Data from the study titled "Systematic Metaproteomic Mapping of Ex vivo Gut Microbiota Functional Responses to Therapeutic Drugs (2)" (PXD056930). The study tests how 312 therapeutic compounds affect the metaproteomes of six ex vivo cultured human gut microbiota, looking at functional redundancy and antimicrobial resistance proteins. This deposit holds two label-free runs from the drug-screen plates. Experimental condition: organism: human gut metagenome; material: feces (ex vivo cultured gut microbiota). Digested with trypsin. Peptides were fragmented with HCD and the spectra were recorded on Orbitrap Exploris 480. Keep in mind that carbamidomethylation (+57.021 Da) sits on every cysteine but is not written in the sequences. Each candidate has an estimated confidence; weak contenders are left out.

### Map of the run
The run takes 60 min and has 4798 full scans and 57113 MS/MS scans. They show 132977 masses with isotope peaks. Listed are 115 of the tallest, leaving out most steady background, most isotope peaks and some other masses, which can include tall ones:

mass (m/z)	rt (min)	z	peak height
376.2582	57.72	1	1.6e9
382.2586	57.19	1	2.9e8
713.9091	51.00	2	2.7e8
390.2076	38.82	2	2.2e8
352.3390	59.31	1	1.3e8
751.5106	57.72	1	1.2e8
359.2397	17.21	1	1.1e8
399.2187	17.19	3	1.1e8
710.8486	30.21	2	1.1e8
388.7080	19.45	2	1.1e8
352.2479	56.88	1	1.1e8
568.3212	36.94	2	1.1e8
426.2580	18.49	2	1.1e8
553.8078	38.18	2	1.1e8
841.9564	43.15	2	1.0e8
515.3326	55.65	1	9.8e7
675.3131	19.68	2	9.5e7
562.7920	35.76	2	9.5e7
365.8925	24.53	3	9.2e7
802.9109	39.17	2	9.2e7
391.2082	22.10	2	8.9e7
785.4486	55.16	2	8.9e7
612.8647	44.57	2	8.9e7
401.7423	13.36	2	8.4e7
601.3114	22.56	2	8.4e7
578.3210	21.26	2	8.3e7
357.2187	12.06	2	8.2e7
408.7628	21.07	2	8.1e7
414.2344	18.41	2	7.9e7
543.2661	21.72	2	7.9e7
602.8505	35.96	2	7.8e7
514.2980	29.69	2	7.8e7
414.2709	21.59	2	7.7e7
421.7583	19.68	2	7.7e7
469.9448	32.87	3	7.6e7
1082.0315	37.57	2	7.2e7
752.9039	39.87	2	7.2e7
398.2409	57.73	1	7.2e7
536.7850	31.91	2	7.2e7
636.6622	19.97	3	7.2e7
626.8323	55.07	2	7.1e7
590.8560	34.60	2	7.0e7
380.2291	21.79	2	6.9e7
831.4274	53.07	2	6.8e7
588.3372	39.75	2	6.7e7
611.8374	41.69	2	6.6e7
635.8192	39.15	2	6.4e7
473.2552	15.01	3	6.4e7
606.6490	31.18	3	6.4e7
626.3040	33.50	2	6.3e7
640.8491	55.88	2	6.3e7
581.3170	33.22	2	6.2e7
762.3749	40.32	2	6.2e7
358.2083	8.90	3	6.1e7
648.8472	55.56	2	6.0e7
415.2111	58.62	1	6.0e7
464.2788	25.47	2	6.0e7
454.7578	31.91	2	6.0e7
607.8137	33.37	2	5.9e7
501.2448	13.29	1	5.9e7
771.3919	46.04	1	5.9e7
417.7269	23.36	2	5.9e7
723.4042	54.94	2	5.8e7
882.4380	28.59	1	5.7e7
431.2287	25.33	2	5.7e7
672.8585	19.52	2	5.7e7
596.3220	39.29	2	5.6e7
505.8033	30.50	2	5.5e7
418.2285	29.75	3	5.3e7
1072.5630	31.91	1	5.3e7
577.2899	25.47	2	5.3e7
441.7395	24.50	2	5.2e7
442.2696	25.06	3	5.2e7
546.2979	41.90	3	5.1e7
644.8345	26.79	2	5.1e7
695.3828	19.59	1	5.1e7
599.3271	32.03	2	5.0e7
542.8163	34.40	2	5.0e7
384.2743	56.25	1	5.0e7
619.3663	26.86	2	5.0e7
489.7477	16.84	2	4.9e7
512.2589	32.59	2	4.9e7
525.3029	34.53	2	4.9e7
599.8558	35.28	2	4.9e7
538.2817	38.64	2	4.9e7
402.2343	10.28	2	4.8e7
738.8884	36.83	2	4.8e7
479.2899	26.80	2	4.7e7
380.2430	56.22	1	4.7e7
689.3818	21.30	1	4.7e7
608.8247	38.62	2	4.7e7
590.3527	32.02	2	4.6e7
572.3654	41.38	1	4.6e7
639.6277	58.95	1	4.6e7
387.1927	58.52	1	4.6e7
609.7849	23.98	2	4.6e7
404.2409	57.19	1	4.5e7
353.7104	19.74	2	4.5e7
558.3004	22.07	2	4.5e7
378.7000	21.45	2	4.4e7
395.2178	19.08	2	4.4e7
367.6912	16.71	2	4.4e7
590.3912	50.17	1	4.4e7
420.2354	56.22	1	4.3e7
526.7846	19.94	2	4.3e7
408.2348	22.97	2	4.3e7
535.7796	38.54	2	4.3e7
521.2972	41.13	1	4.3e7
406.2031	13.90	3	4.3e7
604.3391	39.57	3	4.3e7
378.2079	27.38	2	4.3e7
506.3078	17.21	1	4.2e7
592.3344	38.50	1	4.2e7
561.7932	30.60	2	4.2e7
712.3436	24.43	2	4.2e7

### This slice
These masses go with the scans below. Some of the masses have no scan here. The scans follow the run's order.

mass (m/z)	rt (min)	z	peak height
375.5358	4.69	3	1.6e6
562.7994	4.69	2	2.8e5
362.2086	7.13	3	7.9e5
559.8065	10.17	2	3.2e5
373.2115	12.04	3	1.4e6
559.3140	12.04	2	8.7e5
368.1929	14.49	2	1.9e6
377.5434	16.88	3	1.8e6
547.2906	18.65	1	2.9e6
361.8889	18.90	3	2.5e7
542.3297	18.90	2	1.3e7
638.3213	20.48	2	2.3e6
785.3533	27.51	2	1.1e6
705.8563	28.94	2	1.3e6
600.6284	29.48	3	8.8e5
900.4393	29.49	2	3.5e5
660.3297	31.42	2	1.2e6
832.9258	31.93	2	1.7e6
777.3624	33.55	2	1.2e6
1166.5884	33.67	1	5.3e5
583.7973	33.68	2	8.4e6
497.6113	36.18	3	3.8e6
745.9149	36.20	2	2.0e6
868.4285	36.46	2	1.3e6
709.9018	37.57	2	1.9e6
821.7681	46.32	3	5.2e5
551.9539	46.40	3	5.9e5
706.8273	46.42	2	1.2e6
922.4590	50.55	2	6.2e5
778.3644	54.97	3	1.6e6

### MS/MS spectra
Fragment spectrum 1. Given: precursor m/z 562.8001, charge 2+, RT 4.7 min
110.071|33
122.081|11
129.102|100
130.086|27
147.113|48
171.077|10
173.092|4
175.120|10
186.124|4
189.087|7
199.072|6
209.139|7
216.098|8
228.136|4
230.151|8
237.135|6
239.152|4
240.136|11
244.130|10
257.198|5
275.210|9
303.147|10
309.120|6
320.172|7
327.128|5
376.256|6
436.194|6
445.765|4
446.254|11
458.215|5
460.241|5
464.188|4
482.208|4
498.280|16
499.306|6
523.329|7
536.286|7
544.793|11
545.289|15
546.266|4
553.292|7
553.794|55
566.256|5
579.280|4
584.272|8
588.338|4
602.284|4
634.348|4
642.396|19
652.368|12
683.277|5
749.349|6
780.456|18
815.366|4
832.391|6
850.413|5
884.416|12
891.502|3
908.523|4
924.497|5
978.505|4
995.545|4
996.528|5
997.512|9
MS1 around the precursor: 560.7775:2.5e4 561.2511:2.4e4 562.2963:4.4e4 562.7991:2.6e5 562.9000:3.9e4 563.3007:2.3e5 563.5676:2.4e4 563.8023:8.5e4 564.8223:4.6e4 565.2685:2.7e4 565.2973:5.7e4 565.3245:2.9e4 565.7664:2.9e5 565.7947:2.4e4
Best match: ESQKEFTKK
ID confidence: 0.99
Labelled peaks: 129.102 is y1-H2O | 130.086 is y1-NH3 | 147.113 is y1 | 189.087 is a2 | 199.072 is b2-H2O | 216.098 is internal SQ | 230.151 is internal TK | 257.198 is y2-H2O | 275.210 is y2 | 327.128 is b3-H2O | 376.256 is y3 | 445.765 is y7-H2O 2+ | 446.254 is y7-NH3 2+ | 498.280 is y8 2+ | 523.329 is y4 | 553.794 is prec-H2O 2+ | 584.272 is b5-H2O | 602.284 is b5 | 634.348 is y5-H2O | 652.368 is y5 | 749.349 is b6 | 780.456 is y6 | 832.391 is b7-H2O | 891.502 is y7-NH3 | 908.523 is y7 | 978.505 is b8 | 995.545 is y8

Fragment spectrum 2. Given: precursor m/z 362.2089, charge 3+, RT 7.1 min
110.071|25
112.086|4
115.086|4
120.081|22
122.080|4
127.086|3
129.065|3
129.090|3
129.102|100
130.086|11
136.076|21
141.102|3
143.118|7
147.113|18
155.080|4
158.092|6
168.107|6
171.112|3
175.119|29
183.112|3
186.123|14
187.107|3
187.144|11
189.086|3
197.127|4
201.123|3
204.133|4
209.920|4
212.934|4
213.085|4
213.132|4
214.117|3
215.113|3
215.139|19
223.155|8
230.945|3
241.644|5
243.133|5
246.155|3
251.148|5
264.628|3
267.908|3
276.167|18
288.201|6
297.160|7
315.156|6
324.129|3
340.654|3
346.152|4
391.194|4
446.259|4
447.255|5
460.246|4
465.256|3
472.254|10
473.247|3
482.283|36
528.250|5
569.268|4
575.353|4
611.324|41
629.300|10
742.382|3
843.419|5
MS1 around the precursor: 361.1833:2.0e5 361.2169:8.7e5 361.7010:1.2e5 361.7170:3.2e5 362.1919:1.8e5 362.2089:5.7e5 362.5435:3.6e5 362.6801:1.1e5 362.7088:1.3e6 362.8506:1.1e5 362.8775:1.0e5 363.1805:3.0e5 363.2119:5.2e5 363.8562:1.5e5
Best match: IKTLTHDTR
ID confidence: 0.98
Labelled peaks: 110.071 is imm(H) | 112.086 is imm(R-NH3) | 158.092 is y1-NH3 | 175.119 is y1 | 264.628 is y4 2+ | 276.167 is y2 | 315.156 is y5 2+ | 391.194 is y3 | 528.250 is y4 | 629.300 is y5 | 742.382 is y6 | 843.419 is y7

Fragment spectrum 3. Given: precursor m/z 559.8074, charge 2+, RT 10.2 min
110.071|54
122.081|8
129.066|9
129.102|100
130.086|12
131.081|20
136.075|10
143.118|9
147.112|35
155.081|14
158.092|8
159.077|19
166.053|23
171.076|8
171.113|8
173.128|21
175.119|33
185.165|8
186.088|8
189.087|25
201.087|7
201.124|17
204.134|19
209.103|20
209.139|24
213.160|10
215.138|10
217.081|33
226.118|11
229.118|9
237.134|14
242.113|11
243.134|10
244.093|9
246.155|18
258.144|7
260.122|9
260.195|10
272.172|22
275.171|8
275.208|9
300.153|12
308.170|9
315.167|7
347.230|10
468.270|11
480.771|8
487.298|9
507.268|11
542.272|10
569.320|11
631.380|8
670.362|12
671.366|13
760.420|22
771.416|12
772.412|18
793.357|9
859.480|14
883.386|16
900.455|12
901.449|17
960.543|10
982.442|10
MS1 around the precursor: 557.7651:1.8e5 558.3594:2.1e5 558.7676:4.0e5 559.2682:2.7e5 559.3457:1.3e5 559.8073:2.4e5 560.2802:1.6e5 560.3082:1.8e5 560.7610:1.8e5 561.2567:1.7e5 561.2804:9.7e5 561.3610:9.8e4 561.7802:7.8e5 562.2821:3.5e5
Best match: SATVEIQDKK
ID confidence: 0.99
Labelled peaks: 129.102 is y1-H2O | 130.086 is y1-NH3 | 131.081 is a2 | 147.112 is y1 | 159.077 is b2 | 242.113 is b3-H2O | 260.122 is b3 | 275.208 is y2 | 480.771 is y8 2+ | 631.380 is y5 | 760.420 is y6 | 859.480 is y7 | 960.543 is y8

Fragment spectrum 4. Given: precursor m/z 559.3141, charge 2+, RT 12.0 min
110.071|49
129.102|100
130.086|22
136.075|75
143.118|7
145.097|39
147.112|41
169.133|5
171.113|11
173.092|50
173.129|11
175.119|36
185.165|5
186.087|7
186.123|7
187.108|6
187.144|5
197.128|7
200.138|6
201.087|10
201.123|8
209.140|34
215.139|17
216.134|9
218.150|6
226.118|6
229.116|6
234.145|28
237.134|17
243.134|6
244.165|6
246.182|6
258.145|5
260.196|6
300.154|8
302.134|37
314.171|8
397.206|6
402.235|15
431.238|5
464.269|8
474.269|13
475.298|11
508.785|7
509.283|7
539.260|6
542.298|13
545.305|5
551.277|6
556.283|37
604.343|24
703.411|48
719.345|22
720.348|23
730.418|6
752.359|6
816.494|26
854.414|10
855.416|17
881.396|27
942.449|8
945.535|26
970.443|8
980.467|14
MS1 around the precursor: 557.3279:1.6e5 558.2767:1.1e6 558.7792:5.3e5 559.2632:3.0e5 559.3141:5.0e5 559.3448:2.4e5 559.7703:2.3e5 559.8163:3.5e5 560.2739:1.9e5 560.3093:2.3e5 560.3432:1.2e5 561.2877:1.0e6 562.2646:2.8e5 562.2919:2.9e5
Best match: TAEIVETAKR
ID confidence: 0.99
Labelled peaks: 145.097 is a2 | 173.092 is b2 | 175.119 is y1 | 302.134 is b3 | 314.171 is internal AEI | 397.206 is b4-H2O | 464.269 is y8-H2O 2+ | 475.298 is y4 | 508.785 is y9 2+ | 509.283 is y9 2+ M+1 | 604.343 is y5 | 703.411 is y6 | 816.494 is y7 | 945.535 is y8

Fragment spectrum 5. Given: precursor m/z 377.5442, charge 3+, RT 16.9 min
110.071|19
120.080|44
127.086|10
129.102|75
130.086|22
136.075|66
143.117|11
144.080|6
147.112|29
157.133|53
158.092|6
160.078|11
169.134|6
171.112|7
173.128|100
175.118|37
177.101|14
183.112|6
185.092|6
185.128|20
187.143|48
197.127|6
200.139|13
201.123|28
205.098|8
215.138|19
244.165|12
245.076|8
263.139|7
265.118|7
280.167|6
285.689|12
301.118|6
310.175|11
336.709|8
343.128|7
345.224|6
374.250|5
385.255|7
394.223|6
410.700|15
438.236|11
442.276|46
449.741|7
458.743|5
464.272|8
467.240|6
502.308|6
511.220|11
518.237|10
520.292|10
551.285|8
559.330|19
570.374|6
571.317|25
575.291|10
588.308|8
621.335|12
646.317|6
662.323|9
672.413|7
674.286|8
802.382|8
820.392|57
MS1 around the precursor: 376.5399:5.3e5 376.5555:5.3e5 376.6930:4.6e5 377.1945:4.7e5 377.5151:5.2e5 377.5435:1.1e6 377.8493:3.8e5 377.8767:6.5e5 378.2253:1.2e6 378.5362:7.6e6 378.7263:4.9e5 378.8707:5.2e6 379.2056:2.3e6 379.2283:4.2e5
Best match: TLEDLGQAKR
ID confidence: 0.99
Labelled peaks: 158.092 is y1-NH3 | 175.118 is y1 | 187.143 is a2 | 197.127 is b2-H2O | 215.138 is b2 | 280.167 is y5 2+ | 336.709 is y6 2+ | 374.250 is y3 | 394.223 is y7 2+ | 449.741 is y8-H2O 2+ | 458.743 is y8 2+ | 502.308 is y4 | 559.330 is y5 | 672.413 is y6

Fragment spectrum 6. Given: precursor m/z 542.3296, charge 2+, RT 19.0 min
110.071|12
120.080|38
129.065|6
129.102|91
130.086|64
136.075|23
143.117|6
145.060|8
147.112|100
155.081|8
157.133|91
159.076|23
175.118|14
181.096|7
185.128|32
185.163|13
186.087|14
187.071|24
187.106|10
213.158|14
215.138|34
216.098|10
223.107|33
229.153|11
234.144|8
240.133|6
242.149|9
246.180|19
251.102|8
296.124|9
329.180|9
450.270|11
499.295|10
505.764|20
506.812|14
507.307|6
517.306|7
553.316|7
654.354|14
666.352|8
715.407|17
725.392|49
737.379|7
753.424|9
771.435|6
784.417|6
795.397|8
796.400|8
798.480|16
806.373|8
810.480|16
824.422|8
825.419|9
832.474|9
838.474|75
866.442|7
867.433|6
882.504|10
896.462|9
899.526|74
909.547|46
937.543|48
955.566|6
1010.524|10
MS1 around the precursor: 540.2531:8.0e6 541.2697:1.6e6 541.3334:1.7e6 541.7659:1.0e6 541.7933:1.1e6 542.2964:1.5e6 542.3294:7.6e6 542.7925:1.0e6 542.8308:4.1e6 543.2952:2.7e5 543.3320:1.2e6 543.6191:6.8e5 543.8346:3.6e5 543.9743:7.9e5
Best match: ALTGRPELVK
ID confidence: 0.99
Labelled peaks: 129.102 is y1-H2O | 130.086 is y1-NH3 | 147.112 is y1 | 157.133 is a2 | 159.076 is internal TG | 185.128 is b2 | 185.163 is internal LV-CO | 213.158 is internal LV | 215.138 is internal LT | 229.153 is y2-NH3 | 246.180 is y2 | 450.270 is y8 2+ | 499.295 is b5 | 506.812 is y9 2+ | 725.392 is b7 | 798.480 is y7 | 810.480 is a8 | 838.474 is b8 | 882.504 is y8-NH3 | 899.526 is y8 | 909.547 is a9 | 937.543 is b9

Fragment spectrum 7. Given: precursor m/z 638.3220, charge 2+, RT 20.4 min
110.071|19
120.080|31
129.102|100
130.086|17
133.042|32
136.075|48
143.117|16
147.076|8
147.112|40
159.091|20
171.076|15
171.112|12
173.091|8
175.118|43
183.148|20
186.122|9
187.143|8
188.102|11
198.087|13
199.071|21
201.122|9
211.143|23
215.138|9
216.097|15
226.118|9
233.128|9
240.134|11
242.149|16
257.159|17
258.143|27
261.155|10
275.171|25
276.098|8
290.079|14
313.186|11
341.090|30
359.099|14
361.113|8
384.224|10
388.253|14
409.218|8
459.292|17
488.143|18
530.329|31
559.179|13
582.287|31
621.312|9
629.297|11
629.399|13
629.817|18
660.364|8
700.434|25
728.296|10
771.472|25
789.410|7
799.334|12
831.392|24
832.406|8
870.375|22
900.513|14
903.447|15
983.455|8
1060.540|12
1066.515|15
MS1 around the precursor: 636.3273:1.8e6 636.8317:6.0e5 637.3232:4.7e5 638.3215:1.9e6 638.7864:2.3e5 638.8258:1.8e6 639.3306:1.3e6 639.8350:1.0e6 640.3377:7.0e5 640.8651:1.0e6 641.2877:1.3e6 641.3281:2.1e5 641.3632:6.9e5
Best match: QSCEAAVAAIQK
ID confidence: 0.99
Labelled peaks: 129.102 is y1-H2O | 130.086 is y1-NH3 | 133.042 is imm(C(cam)) | 147.112 is y1 | 188.102 is a2 | 198.087 is b2-H2O | 199.071 is b2-NH3 | 216.097 is b2 | 242.149 is internal AAV | 257.159 is y2-H2O | 258.143 is y2-NH3 | 275.171 is y2 | 313.186 is internal AIQ | 359.099 is b3-NH3 | 384.224 is internal AAIQ | 388.253 is y3 | 459.292 is y4 | 488.143 is b4-NH3 | 530.329 is y5 | 559.179 is b5-NH3 | 629.399 is y6 | 700.434 is y7 | 728.296 is b7-H2O | 771.472 is y8 | 799.334 is b8-H2O | 870.375 is b9-H2O | 900.513 is y9 | 983.455 is b10-H2O | 1060.540 is y10

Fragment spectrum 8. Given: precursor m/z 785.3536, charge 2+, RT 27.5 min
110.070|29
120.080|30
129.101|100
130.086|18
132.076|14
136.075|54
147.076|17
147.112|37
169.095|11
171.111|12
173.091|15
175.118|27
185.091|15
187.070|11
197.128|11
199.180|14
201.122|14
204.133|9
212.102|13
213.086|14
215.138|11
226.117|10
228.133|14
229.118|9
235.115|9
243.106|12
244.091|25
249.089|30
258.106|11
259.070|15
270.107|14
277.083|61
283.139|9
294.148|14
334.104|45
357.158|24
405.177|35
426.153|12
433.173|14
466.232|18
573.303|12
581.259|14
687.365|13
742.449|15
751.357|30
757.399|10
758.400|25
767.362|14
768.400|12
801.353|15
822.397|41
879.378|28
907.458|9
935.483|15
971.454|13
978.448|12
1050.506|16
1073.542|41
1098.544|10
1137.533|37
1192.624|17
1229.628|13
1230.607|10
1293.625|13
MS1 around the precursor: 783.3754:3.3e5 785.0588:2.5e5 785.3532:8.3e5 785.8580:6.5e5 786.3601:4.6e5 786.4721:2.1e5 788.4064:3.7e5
Best match: M[+15.9949]EGVSDIAGIDTAM[+15.9949]K
ID confidence: 0.90
Labelled peaks: 129.101 is y1-H2O | 130.086 is y1-NH3 | 147.112 is y1 | 213.086 is b2-CH4SO | 249.089 is a2 | 259.070 is b2-H2O | 270.107 is b3-CH4SO | 277.083 is b2 | 294.148 is y2 | 334.104 is b3 | 405.177 is a4 | 433.173 is b4 | 466.232 is y4 | 581.259 is y5 | 687.365 is y7-CH4SO | 751.357 is y7 | 758.400 is y8-CH4SO | 822.397 is y8 | 935.483 is y9 | 971.454 is b10-H2O | 1050.506 is y10 | 1073.542 is y11-CH4SO | 1137.533 is y11 | 1229.628 is y13-CH4SO | 1293.625 is y13

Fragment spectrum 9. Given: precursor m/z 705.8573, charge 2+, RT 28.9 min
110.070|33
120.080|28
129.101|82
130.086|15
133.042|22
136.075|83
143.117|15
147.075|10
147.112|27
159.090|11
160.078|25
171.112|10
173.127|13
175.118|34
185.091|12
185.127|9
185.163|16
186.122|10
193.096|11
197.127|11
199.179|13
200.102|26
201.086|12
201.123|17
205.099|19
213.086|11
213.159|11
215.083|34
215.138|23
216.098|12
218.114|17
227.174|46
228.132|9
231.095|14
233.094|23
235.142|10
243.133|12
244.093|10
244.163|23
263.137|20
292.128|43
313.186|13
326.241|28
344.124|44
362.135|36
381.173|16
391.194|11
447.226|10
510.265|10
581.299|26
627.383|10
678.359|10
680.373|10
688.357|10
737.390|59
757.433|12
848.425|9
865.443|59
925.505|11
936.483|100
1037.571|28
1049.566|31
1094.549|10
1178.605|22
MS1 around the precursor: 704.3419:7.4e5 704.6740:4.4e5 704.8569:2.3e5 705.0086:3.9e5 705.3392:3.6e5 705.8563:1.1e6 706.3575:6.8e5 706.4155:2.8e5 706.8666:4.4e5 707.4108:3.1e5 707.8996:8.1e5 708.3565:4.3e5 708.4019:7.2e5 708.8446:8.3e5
Best match: MTEIAQGVATAYR
ID confidence: 0.99
Labelled peaks: 136.075 is imm(Y) | 143.117 is internal VA-CO | 171.112 is internal VA | 175.118 is y1 | 185.127 is internal IA | 200.102 is internal AQ | 205.099 is a2 | 213.086 is internal TE-H2O | 215.083 is b2-H2O | 215.138 is internal EI-CO | 228.132 is internal GVA | 231.095 is internal TE | 233.094 is b2 | 243.133 is internal EI | 313.186 is internal IAQ | 344.124 is b3-H2O | 362.135 is b3 | 510.265 is y4 | 581.299 is y5 | 680.373 is y6 | 737.390 is y7 | 848.425 is y8-NH3 | 865.443 is y8 | 936.483 is y9 | 1049.566 is y10 | 1178.605 is y11

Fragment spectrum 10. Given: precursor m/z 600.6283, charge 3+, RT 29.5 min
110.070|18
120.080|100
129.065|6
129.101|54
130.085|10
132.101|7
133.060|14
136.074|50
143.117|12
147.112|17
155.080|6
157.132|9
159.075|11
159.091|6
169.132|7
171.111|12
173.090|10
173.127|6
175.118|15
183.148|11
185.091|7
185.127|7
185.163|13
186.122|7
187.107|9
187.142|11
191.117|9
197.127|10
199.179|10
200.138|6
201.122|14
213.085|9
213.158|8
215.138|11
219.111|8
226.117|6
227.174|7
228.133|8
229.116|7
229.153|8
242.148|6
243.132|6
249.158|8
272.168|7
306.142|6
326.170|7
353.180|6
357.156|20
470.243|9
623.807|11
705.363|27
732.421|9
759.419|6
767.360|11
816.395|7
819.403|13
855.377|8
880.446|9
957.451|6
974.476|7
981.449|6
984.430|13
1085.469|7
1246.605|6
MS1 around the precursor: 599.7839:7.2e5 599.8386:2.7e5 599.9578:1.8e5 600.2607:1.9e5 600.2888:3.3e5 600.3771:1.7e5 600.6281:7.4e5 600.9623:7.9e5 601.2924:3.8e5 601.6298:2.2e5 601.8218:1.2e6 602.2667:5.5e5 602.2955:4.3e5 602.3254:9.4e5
Best match: TGFFTPDSKNPGVYNR
ID confidence: 0.90
Labelled peaks: 120.080 is imm(F) | 136.074 is imm(Y) | 159.075 is b2 | 175.118 is y1 | 306.142 is b3 | 623.807 is y11 2+ | 705.363 is y6 | 819.403 is y7 | 1246.605 is y11

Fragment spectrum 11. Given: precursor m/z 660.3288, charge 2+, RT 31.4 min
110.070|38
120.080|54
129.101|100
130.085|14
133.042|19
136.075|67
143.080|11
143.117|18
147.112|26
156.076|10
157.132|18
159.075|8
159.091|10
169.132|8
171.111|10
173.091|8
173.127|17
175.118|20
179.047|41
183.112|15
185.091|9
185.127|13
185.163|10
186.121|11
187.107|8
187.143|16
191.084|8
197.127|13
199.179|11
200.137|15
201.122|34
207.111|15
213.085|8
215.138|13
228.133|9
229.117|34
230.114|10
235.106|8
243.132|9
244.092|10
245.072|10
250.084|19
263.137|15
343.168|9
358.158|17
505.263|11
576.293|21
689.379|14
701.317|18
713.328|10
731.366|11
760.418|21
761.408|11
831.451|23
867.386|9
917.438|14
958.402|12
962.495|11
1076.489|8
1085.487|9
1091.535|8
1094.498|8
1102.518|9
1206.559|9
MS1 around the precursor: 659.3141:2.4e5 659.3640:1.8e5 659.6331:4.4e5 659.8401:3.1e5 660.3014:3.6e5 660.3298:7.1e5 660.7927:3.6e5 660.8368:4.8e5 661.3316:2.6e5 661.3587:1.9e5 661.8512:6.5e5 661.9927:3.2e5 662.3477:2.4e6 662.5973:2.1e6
Best match: LDEMAAIAGDSVK
ID confidence: 0.99
Labelled peaks: 129.101 is y1-H2O | 130.085 is y1-NH3 | 147.112 is y1 | 201.122 is a2 | 229.117 is b2 | 244.092 is internal AGD | 358.158 is b3 | 505.263 is y5 | 576.293 is y6 | 689.379 is y7 | 760.418 is y8 | 831.451 is y9 | 962.495 is y10 | 1091.535 is y11 | 1206.559 is y12

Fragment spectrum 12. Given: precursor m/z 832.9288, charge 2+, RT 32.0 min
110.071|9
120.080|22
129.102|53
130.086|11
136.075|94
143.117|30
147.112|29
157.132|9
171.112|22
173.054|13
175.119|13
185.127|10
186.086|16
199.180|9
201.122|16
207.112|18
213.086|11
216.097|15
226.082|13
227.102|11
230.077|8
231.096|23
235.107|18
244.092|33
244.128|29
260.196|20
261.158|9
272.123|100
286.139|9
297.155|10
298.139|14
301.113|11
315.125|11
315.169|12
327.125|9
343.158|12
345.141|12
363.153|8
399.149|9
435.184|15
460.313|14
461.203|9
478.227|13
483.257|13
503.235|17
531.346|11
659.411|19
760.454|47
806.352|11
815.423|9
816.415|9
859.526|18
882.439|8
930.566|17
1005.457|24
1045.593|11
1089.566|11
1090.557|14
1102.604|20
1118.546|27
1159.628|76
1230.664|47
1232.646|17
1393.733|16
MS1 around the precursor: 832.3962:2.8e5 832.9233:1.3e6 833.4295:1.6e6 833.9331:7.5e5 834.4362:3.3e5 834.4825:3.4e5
Best match: DGVYAGGDAVTGAATVIK
ID confidence: 0.99
Labelled peaks: 129.102 is y1-H2O | 130.086 is y1-NH3 | 136.075 is imm(Y) | 143.117 is internal AV-CO | 147.112 is y1 | 171.112 is internal AV | 173.054 is b2 | 186.086 is internal AGG | 201.122 is internal VT | 207.112 is internal YA-CO | 230.077 is internal GGD | 235.107 is internal YA | 244.092 is internal GDA | 244.128 is a3 | 260.196 is y2 | 272.123 is b3 | 286.139 is internal DAV | 301.113 is internal AGGD | 343.158 is internal GDAV | 435.184 is b4 | 460.313 is y4 | 531.346 is y5 | 659.411 is y7 | 760.454 is y8 | 859.526 is y9 | 930.566 is y10 | 1045.593 is y11 | 1102.604 is y12 | 1159.628 is y13 | 1230.664 is y14 | 1393.733 is y15

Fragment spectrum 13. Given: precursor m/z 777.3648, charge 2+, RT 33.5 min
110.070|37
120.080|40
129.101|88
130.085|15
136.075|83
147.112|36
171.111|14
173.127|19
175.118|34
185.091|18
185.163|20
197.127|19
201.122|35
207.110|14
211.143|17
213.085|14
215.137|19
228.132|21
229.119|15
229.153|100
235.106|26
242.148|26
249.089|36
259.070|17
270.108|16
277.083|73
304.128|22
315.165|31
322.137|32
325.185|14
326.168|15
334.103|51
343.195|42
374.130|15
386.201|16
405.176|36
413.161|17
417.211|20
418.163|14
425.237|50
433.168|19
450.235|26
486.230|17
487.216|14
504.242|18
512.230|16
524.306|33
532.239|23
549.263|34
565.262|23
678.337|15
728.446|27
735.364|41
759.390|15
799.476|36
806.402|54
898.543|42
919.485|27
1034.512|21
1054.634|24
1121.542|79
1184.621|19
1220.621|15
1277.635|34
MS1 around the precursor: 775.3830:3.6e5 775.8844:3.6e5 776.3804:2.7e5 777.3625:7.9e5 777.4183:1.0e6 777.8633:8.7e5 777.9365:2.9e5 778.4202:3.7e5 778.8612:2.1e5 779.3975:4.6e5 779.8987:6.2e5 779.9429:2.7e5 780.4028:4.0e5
Compared with scan 8, the neutral mass is about 15.98 Da lighter. The peaks in common include scan 8's b2, b3, b4 and y1. Moved by the same mass: scan 8's y7 to 735.364, y8 to 806.402, y9 to 919.485, y10 to 1034.512, y11 to 1121.542.
Best match: M[+15.9949]EGVSDIAGIDTAMK
ID confidence: 0.99
Labelled peaks: 129.101 is y1-H2O | 130.085 is y1-NH3 | 147.112 is y1 | 213.085 is b2-CH4SO | 249.089 is a2 | 259.070 is b2-H2O | 270.108 is b3-CH4SO | 277.083 is b2 | 304.128 is internal TAM | 334.103 is b3 | 405.176 is a4 | 433.168 is b4 | 450.235 is y4 | 565.262 is y5 | 735.364 is y7 | 806.402 is y8 | 919.485 is y9 | 1034.512 is y10 | 1121.542 is y11 | 1220.621 is y12 | 1277.635 is y13
Probable second peptide in the scan: AAVEEGVVAGGGVALVR, 2+, precursor 777.44. Ions: 175.118 is y1 | 242.148 is b3 | 799.476 is y9 | 898.543 is y10 | 1054.634 is y12

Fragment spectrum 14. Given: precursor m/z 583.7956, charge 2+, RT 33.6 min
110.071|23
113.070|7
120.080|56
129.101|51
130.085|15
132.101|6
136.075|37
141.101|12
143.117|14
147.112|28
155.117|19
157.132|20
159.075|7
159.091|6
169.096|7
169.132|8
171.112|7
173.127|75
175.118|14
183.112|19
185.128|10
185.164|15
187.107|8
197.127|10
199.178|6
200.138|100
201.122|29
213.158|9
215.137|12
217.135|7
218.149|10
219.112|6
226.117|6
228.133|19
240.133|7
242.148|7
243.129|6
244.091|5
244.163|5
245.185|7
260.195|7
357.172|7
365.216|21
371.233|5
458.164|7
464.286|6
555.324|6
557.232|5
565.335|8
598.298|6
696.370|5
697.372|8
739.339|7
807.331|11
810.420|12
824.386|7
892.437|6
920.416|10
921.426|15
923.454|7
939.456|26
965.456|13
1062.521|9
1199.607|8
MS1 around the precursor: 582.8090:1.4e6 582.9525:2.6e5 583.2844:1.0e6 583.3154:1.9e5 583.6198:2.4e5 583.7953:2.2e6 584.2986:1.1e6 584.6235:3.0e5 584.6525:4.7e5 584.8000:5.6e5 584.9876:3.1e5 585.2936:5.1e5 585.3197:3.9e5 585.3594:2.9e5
Best match: NIENMTVFAK
ID confidence: 0.99
Labelled peaks: 120.080 is imm(F) | 129.101 is y1-H2O | 130.085 is y1-NH3 | 147.112 is y1 | 200.138 is a2 | 201.122 is y2-NH3 | 218.149 is y2 | 228.133 is b2 | 357.172 is b3 | 365.216 is y3 | 464.286 is y4 | 565.335 is y5 | 696.370 is y6 | 810.420 is y7 | 939.456 is y8

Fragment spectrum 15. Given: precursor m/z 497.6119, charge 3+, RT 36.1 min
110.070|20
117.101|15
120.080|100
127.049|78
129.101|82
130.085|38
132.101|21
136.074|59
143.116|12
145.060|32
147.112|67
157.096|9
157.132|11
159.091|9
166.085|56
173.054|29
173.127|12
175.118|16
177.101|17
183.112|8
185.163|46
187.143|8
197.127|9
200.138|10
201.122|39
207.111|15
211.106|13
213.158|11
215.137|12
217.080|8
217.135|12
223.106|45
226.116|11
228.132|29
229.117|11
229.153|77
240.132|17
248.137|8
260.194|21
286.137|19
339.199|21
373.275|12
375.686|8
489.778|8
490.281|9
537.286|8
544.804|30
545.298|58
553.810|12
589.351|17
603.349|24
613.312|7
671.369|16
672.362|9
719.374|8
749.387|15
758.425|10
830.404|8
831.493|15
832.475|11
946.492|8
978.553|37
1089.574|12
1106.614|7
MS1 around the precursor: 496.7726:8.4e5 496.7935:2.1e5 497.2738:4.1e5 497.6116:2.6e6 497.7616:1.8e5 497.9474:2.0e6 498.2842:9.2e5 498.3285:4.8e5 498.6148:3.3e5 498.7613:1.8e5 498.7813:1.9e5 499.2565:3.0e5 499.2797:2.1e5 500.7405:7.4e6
Best match: GDLVQFNKTDLLK
ID confidence: 0.99
Labelled peaks: 120.080 is imm(F) | 129.101 is y1-H2O | 130.085 is y1-NH3 | 145.060 is a2 | 147.112 is y1 | 173.054 is b2 | 187.143 is y3 2+ | 260.194 is y2 | 286.137 is b3 | 373.275 is y3 | 489.778 is y8 2+ | 490.281 is y8 2+ M+1 | 544.804 is y9-H2O 2+ | 545.298 is y9-NH3 2+ | 553.810 is y9 2+ | 589.351 is y5 | 603.349 is y10 2+ | 831.493 is y7 | 978.553 is y8 | 1089.574 is y9-NH3 | 1106.614 is y9

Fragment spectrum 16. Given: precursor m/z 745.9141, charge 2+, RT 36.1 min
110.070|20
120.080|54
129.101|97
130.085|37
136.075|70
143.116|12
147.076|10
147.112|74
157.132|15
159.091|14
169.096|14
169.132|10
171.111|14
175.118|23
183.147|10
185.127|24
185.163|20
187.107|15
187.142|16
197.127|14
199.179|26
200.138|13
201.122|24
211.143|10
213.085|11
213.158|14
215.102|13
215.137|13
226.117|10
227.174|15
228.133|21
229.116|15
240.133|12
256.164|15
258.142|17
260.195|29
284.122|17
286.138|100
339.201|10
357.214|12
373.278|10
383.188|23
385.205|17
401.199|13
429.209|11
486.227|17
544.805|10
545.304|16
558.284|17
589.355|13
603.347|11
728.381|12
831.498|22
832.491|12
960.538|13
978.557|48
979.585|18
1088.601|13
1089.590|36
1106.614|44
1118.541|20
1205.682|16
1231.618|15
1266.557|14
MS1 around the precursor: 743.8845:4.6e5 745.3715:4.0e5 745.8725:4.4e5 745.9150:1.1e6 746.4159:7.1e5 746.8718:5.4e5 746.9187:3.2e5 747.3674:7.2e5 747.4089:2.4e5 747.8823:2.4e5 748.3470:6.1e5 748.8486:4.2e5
The same neutral mass as scan 15, in a different charge state and at about the same time. The peaks in common include scan 15's y1, y2, y3, y5, y7, y8, y9 and y10 2+.
Best match: GDLVQFNKTDLLK
ID confidence: 0.99
Labelled peaks: 120.080 is imm(F) | 129.101 is y1-H2O | 130.085 is y1-NH3 | 147.112 is y1 | 185.163 is internal LV-CO | 199.179 is internal LL-CO | 200.138 is internal VQ-CO | 201.122 is internal DL-CO | 213.158 is internal LV | 227.174 is internal LL | 228.133 is internal VQ | 229.116 is internal DL | 258.142 is a3 | 260.195 is y2 | 286.138 is b3 | 373.278 is y3 | 385.205 is b4 | 544.805 is y9-H2O 2+ | 545.304 is y9-NH3 2+ | 589.355 is y5 | 603.347 is y10 2+ | 831.498 is y7 | 960.538 is y8-H2O | 978.557 is y8 | 1088.601 is y9-H2O | 1089.590 is y9-NH3 | 1106.614 is y9 | 1118.541 is b10 | 1205.682 is y10 | 1231.618 is b11

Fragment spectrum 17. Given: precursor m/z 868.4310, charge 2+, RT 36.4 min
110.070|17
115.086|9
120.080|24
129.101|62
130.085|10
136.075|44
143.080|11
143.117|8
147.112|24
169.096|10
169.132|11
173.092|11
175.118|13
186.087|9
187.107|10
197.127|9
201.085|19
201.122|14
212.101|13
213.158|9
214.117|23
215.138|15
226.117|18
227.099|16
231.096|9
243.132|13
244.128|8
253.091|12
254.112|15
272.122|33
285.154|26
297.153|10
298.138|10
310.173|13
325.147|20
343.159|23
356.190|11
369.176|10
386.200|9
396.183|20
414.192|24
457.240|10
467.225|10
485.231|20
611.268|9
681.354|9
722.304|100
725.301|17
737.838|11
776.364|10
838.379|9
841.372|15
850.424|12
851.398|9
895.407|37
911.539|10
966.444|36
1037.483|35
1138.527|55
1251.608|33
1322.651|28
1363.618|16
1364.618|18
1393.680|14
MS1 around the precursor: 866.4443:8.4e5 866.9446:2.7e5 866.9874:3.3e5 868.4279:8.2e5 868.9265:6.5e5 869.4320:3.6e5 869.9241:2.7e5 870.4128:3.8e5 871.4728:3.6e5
Best match: EAAAAALTAAGLNADDYK
ID confidence: 0.99
Labelled peaks: 115.086 is internal AA-CO | 129.101 is y1-H2O | 130.085 is y1-NH3 | 136.075 is imm(Y) | 143.080 is internal AA | 147.112 is y1 | 173.092 is a2 | 186.087 is internal NA | 197.127 is internal LT-H2O | 201.085 is b2 | 214.117 is internal AAA | 215.138 is internal LT | 244.128 is a3 | 254.112 is b3-H2O | 272.122 is b3 | 285.154 is internal GLN | 310.173 is y2 | 325.147 is b4-H2O | 343.159 is b4 | 356.190 is internal AGLN | 386.200 is a5 | 396.183 is b5-H2O | 414.192 is b5 | 457.240 is a6 | 467.225 is b6-H2O | 485.231 is b6 | 611.268 is y5 | 681.354 is b8-H2O | 725.301 is y6 | 838.379 is y7 | 895.407 is y8 | 966.444 is y9 | 1037.483 is y10 | 1138.527 is y11 | 1251.608 is y12 | 1322.651 is y13 | 1393.680 is y14

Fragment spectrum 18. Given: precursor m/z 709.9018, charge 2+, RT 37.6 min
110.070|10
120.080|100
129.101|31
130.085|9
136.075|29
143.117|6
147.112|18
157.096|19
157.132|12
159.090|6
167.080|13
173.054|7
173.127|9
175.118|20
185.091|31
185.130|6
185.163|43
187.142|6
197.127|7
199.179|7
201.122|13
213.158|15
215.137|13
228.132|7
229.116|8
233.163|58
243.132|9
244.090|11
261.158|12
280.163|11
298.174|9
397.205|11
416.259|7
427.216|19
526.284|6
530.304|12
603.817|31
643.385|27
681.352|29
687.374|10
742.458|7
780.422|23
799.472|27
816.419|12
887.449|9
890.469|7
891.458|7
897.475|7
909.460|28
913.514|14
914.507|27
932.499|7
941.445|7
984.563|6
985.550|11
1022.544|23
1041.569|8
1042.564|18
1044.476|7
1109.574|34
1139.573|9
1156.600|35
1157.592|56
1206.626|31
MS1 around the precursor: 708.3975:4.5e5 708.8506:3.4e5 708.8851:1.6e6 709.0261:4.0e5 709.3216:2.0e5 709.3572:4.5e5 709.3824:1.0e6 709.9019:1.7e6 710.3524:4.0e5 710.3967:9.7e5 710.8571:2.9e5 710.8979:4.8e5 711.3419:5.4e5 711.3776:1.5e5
Best match: IVPSLEVGNISYK
ID confidence: 0.99
Labelled peaks: 129.101 is y1-H2O | 130.085 is y1-NH3 | 136.075 is imm(Y) | 147.112 is y1 | 185.163 is a2 | 213.158 is b2 | 280.163 is internal PSL-H2O | 298.174 is internal PSL | 397.205 is y3 | 427.216 is internal PSLE | 526.284 is internal PSLEV | 603.817 is y11 2+ | 681.352 is y6 | 780.422 is y7 | 891.458 is y8-H2O | 909.460 is y8 | 1022.544 is y9 | 1109.574 is y10 | 1206.626 is y11

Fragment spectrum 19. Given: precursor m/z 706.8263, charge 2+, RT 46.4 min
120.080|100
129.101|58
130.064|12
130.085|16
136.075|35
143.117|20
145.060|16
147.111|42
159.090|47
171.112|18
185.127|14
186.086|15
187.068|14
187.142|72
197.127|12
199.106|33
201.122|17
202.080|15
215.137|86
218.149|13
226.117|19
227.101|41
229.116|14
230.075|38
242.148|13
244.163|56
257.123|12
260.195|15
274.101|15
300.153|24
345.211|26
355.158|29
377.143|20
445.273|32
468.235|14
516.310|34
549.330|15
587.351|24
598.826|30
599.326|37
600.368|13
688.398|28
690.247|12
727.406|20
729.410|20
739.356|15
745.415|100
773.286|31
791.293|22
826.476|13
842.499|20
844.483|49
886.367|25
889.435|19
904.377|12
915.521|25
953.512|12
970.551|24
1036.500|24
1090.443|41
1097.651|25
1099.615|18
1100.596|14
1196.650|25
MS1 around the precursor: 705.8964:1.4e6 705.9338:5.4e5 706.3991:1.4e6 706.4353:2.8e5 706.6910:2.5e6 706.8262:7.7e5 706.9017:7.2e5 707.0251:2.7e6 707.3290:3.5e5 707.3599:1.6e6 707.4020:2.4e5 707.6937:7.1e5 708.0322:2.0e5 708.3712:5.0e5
Best match: NDFFENEWLAK
ID confidence: 0.80
Alternative assignments: none of these [0.20]
Labelled peaks: 120.080 is imm(F) | 129.101 is y1-H2O | 130.085 is y1-NH3 | 147.111 is y1 | 159.090 is imm(W) | 201.122 is y2-NH3 | 202.080 is a2 | 218.149 is y2 | 230.075 is b2 | 377.143 is b3 | 889.435 is y7 | 1036.500 is y8

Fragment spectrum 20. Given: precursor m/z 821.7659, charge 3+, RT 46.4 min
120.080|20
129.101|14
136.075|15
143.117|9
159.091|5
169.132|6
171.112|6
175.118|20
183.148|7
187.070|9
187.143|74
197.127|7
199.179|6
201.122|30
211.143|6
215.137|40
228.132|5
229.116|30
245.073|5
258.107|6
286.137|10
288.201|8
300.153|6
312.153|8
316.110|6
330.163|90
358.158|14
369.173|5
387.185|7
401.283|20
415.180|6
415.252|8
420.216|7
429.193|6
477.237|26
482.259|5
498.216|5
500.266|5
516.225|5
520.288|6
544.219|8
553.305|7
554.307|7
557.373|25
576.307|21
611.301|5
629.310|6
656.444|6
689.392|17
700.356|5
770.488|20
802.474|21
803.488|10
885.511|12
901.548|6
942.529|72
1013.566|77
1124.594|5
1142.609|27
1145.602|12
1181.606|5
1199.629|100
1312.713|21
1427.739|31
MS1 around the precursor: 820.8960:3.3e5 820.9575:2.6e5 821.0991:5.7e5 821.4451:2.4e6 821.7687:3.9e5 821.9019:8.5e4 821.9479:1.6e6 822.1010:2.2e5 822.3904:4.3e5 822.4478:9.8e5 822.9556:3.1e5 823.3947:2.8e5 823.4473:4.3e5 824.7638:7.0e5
Best match: QSLKDAGLSTSDIDEVILVGGSTR with an M+2 precursor
ID confidence: 0.90
Labelled peaks: 175.118 is y1 | 312.153 is b3-NH3 | 358.158 is internal IDE | 420.216 is y4 | 477.237 is y5 | 576.307 is y6 | 689.392 is y7 | 700.356 is b7 | 802.474 is y8 | 901.548 is y9 | 1013.566 is y10-NH3 | 1145.602 is y11

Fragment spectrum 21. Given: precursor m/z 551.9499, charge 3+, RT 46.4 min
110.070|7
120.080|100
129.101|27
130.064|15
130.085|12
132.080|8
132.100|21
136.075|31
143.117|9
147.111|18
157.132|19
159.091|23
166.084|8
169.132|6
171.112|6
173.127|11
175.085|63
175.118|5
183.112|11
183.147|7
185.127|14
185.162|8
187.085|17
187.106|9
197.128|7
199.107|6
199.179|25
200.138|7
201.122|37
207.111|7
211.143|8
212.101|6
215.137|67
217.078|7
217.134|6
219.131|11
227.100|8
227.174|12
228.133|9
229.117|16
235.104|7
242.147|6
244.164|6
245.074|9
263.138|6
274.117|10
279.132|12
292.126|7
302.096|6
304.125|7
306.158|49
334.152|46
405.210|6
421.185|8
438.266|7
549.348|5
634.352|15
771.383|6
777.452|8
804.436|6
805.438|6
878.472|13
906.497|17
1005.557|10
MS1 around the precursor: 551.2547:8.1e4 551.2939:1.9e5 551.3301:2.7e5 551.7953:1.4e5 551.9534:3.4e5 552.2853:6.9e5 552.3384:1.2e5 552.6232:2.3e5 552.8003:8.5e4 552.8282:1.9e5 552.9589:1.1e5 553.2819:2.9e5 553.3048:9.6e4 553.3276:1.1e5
Best match: LDEGSFVELDRFVK
ID confidence: 0.85
Alternative assignments: none of these [0.15]
Labelled peaks: 120.080 is imm(F) | 129.101 is y1-H2O | 130.085 is y1-NH3 | 147.111 is y1 | 197.128 is y3 2+ | 201.122 is a2 | 229.117 is b2 | 274.117 is internal GSF-H2O | 292.126 is internal GSF | 302.096 is internal DEG | 549.348 is y4 | 777.452 is y6 | 906.497 is y7 | 1005.557 is y8

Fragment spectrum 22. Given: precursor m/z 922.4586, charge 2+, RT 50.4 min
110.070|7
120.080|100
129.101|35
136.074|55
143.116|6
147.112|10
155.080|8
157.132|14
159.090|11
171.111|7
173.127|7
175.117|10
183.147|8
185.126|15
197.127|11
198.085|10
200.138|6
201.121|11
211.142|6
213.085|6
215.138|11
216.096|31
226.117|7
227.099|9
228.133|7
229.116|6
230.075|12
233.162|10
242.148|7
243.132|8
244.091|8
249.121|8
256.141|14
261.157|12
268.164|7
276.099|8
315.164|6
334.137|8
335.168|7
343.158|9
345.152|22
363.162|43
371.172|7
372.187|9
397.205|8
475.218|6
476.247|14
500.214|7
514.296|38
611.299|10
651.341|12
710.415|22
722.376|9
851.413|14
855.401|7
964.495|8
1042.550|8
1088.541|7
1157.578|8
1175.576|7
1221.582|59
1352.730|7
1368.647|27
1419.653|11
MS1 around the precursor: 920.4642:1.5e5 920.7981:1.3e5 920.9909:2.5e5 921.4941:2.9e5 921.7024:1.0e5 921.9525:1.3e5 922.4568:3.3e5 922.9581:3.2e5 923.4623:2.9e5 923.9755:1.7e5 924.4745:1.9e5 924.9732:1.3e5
Best match: NTFIFPCIEAGNIGYK
ID confidence: 0.99
Labelled peaks: 120.080 is imm(F) | 129.101 is y1-H2O | 136.074 is imm(Y) | 143.116 is internal IG-CO | 147.112 is y1 | 171.111 is internal IG | 198.085 is b2-H2O | 200.138 is internal NI-CO | 215.138 is internal IE-CO | 216.096 is b2 | 228.133 is internal NI | 233.162 is internal FI-CO | 243.132 is internal IE | 249.121 is internal TF | 261.157 is internal FI | 335.168 is a3 | 345.152 is b3-H2O | 363.162 is b3 | 371.172 is internal PCI | 476.247 is b4 | 500.214 is internal PCIE | 611.299 is y11 2+ | 651.341 is y6 | 722.376 is y7 | 851.413 is y8 | 964.495 is y9 | 1221.582 is y11 | 1368.647 is y12

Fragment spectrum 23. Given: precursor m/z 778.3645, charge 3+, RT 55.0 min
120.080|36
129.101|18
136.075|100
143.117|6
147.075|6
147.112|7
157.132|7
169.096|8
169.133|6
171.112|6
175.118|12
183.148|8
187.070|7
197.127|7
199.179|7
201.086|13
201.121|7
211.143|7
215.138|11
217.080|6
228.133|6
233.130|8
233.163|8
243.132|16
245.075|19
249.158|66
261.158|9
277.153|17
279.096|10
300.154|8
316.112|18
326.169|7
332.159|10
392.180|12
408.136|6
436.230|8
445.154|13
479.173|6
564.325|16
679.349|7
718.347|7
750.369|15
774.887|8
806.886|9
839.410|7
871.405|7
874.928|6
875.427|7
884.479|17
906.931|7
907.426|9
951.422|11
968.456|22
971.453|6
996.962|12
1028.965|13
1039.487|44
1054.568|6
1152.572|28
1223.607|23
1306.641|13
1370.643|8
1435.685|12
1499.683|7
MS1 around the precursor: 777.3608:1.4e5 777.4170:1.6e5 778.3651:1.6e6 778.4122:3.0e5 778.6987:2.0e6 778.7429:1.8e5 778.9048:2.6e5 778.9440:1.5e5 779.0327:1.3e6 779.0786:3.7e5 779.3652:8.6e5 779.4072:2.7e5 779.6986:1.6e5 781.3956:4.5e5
Best match: IYDEAELEM[+15.9949]ALAW[+31.9898]ADKNFR
ID confidence: 0.90
Labelled peaks: 120.080 is imm(F) | 136.075 is imm(Y) | 175.118 is y1 | 187.070 is internal AD | 201.086 is internal EA | 215.138 is internal EL-CO | 217.080 is internal DE-CO | 243.132 is internal EL | 245.075 is internal DE | 249.158 is a2 | 277.153 is b2 | 279.096 is internal YD | 316.112 is internal DEA | 332.159 is internal M[+15.9949]AL | 392.180 is b3 | 408.136 is internal YDE | 436.230 is y3 | 445.154 is internal DEAE | 479.173 is internal YDEA | 564.325 is y4 | 679.349 is y5 | 774.887 is y13-CH4SO 2+ | 806.886 is y13 2+ | 839.410 is y14-CH4SO 2+ | 871.405 is y14 2+ | 874.928 is y15-CH4SO 2+ | 875.427 is y15-CH4SO 2+ M+1 | 906.931 is y15 2+ | 907.426 is y15 2+ M+1 | 951.422 is y7-NH3 | 968.456 is y7 | 971.453 is y16 2+ | 996.962 is y17-CH4SO 2+ | 1028.965 is y17 2+ | 1039.487 is y8 | 1152.572 is y9 | 1223.607 is y10 | 1306.641 is y11-CH4SO | 1370.643 is y11 | 1435.685 is y12-CH4SO | 1499.683 is y12

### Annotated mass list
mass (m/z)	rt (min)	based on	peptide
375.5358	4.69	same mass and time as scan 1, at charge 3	ESQKEFTKK
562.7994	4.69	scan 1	ESQKEFTKK
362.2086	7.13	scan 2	IKTLTHDTR
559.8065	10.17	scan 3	SATVEIQDKK
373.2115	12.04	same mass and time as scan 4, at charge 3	TAEIVETAKR
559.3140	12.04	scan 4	TAEIVETAKR
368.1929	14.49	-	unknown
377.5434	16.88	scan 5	TLEDLGQAKR
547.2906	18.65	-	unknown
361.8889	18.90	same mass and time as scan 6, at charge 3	ALTGRPELVK
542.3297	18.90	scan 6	ALTGRPELVK
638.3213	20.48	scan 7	QSCEAAVAAIQK
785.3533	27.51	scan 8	M[+15.9949]EGVSDIAGIDTAM[+15.9949]K
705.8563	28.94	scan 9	MTEIAQGVATAYR
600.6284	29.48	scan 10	TGFFTPDSKNPGVYNR
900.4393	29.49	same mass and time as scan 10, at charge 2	TGFFTPDSKNPGVYNR
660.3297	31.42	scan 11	LDEMAAIAGDSVK
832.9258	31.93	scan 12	DGVYAGGDAVTGAATVIK
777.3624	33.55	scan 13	M[+15.9949]EGVSDIAGIDTAMK
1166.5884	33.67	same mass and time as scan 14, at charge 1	NIENMTVFAK
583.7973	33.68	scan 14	NIENMTVFAK
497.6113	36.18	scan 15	GDLVQFNKTDLLK
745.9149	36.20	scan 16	GDLVQFNKTDLLK
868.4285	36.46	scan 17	EAAAAALTAAGLNADDYK
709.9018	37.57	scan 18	IVPSLEVGNISYK
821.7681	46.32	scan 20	QSLKDAGLSTSDIDEVILVGGSTR with an M+2 precursor
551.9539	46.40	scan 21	LDEGSFVELDRFVK
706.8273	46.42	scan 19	NDFFENEWLAK (uncertain)
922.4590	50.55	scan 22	NTFIFPCIEAGNIGYK
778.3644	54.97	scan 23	IYDEAELEM[+15.9949]ALAW[+31.9898]ADKNFR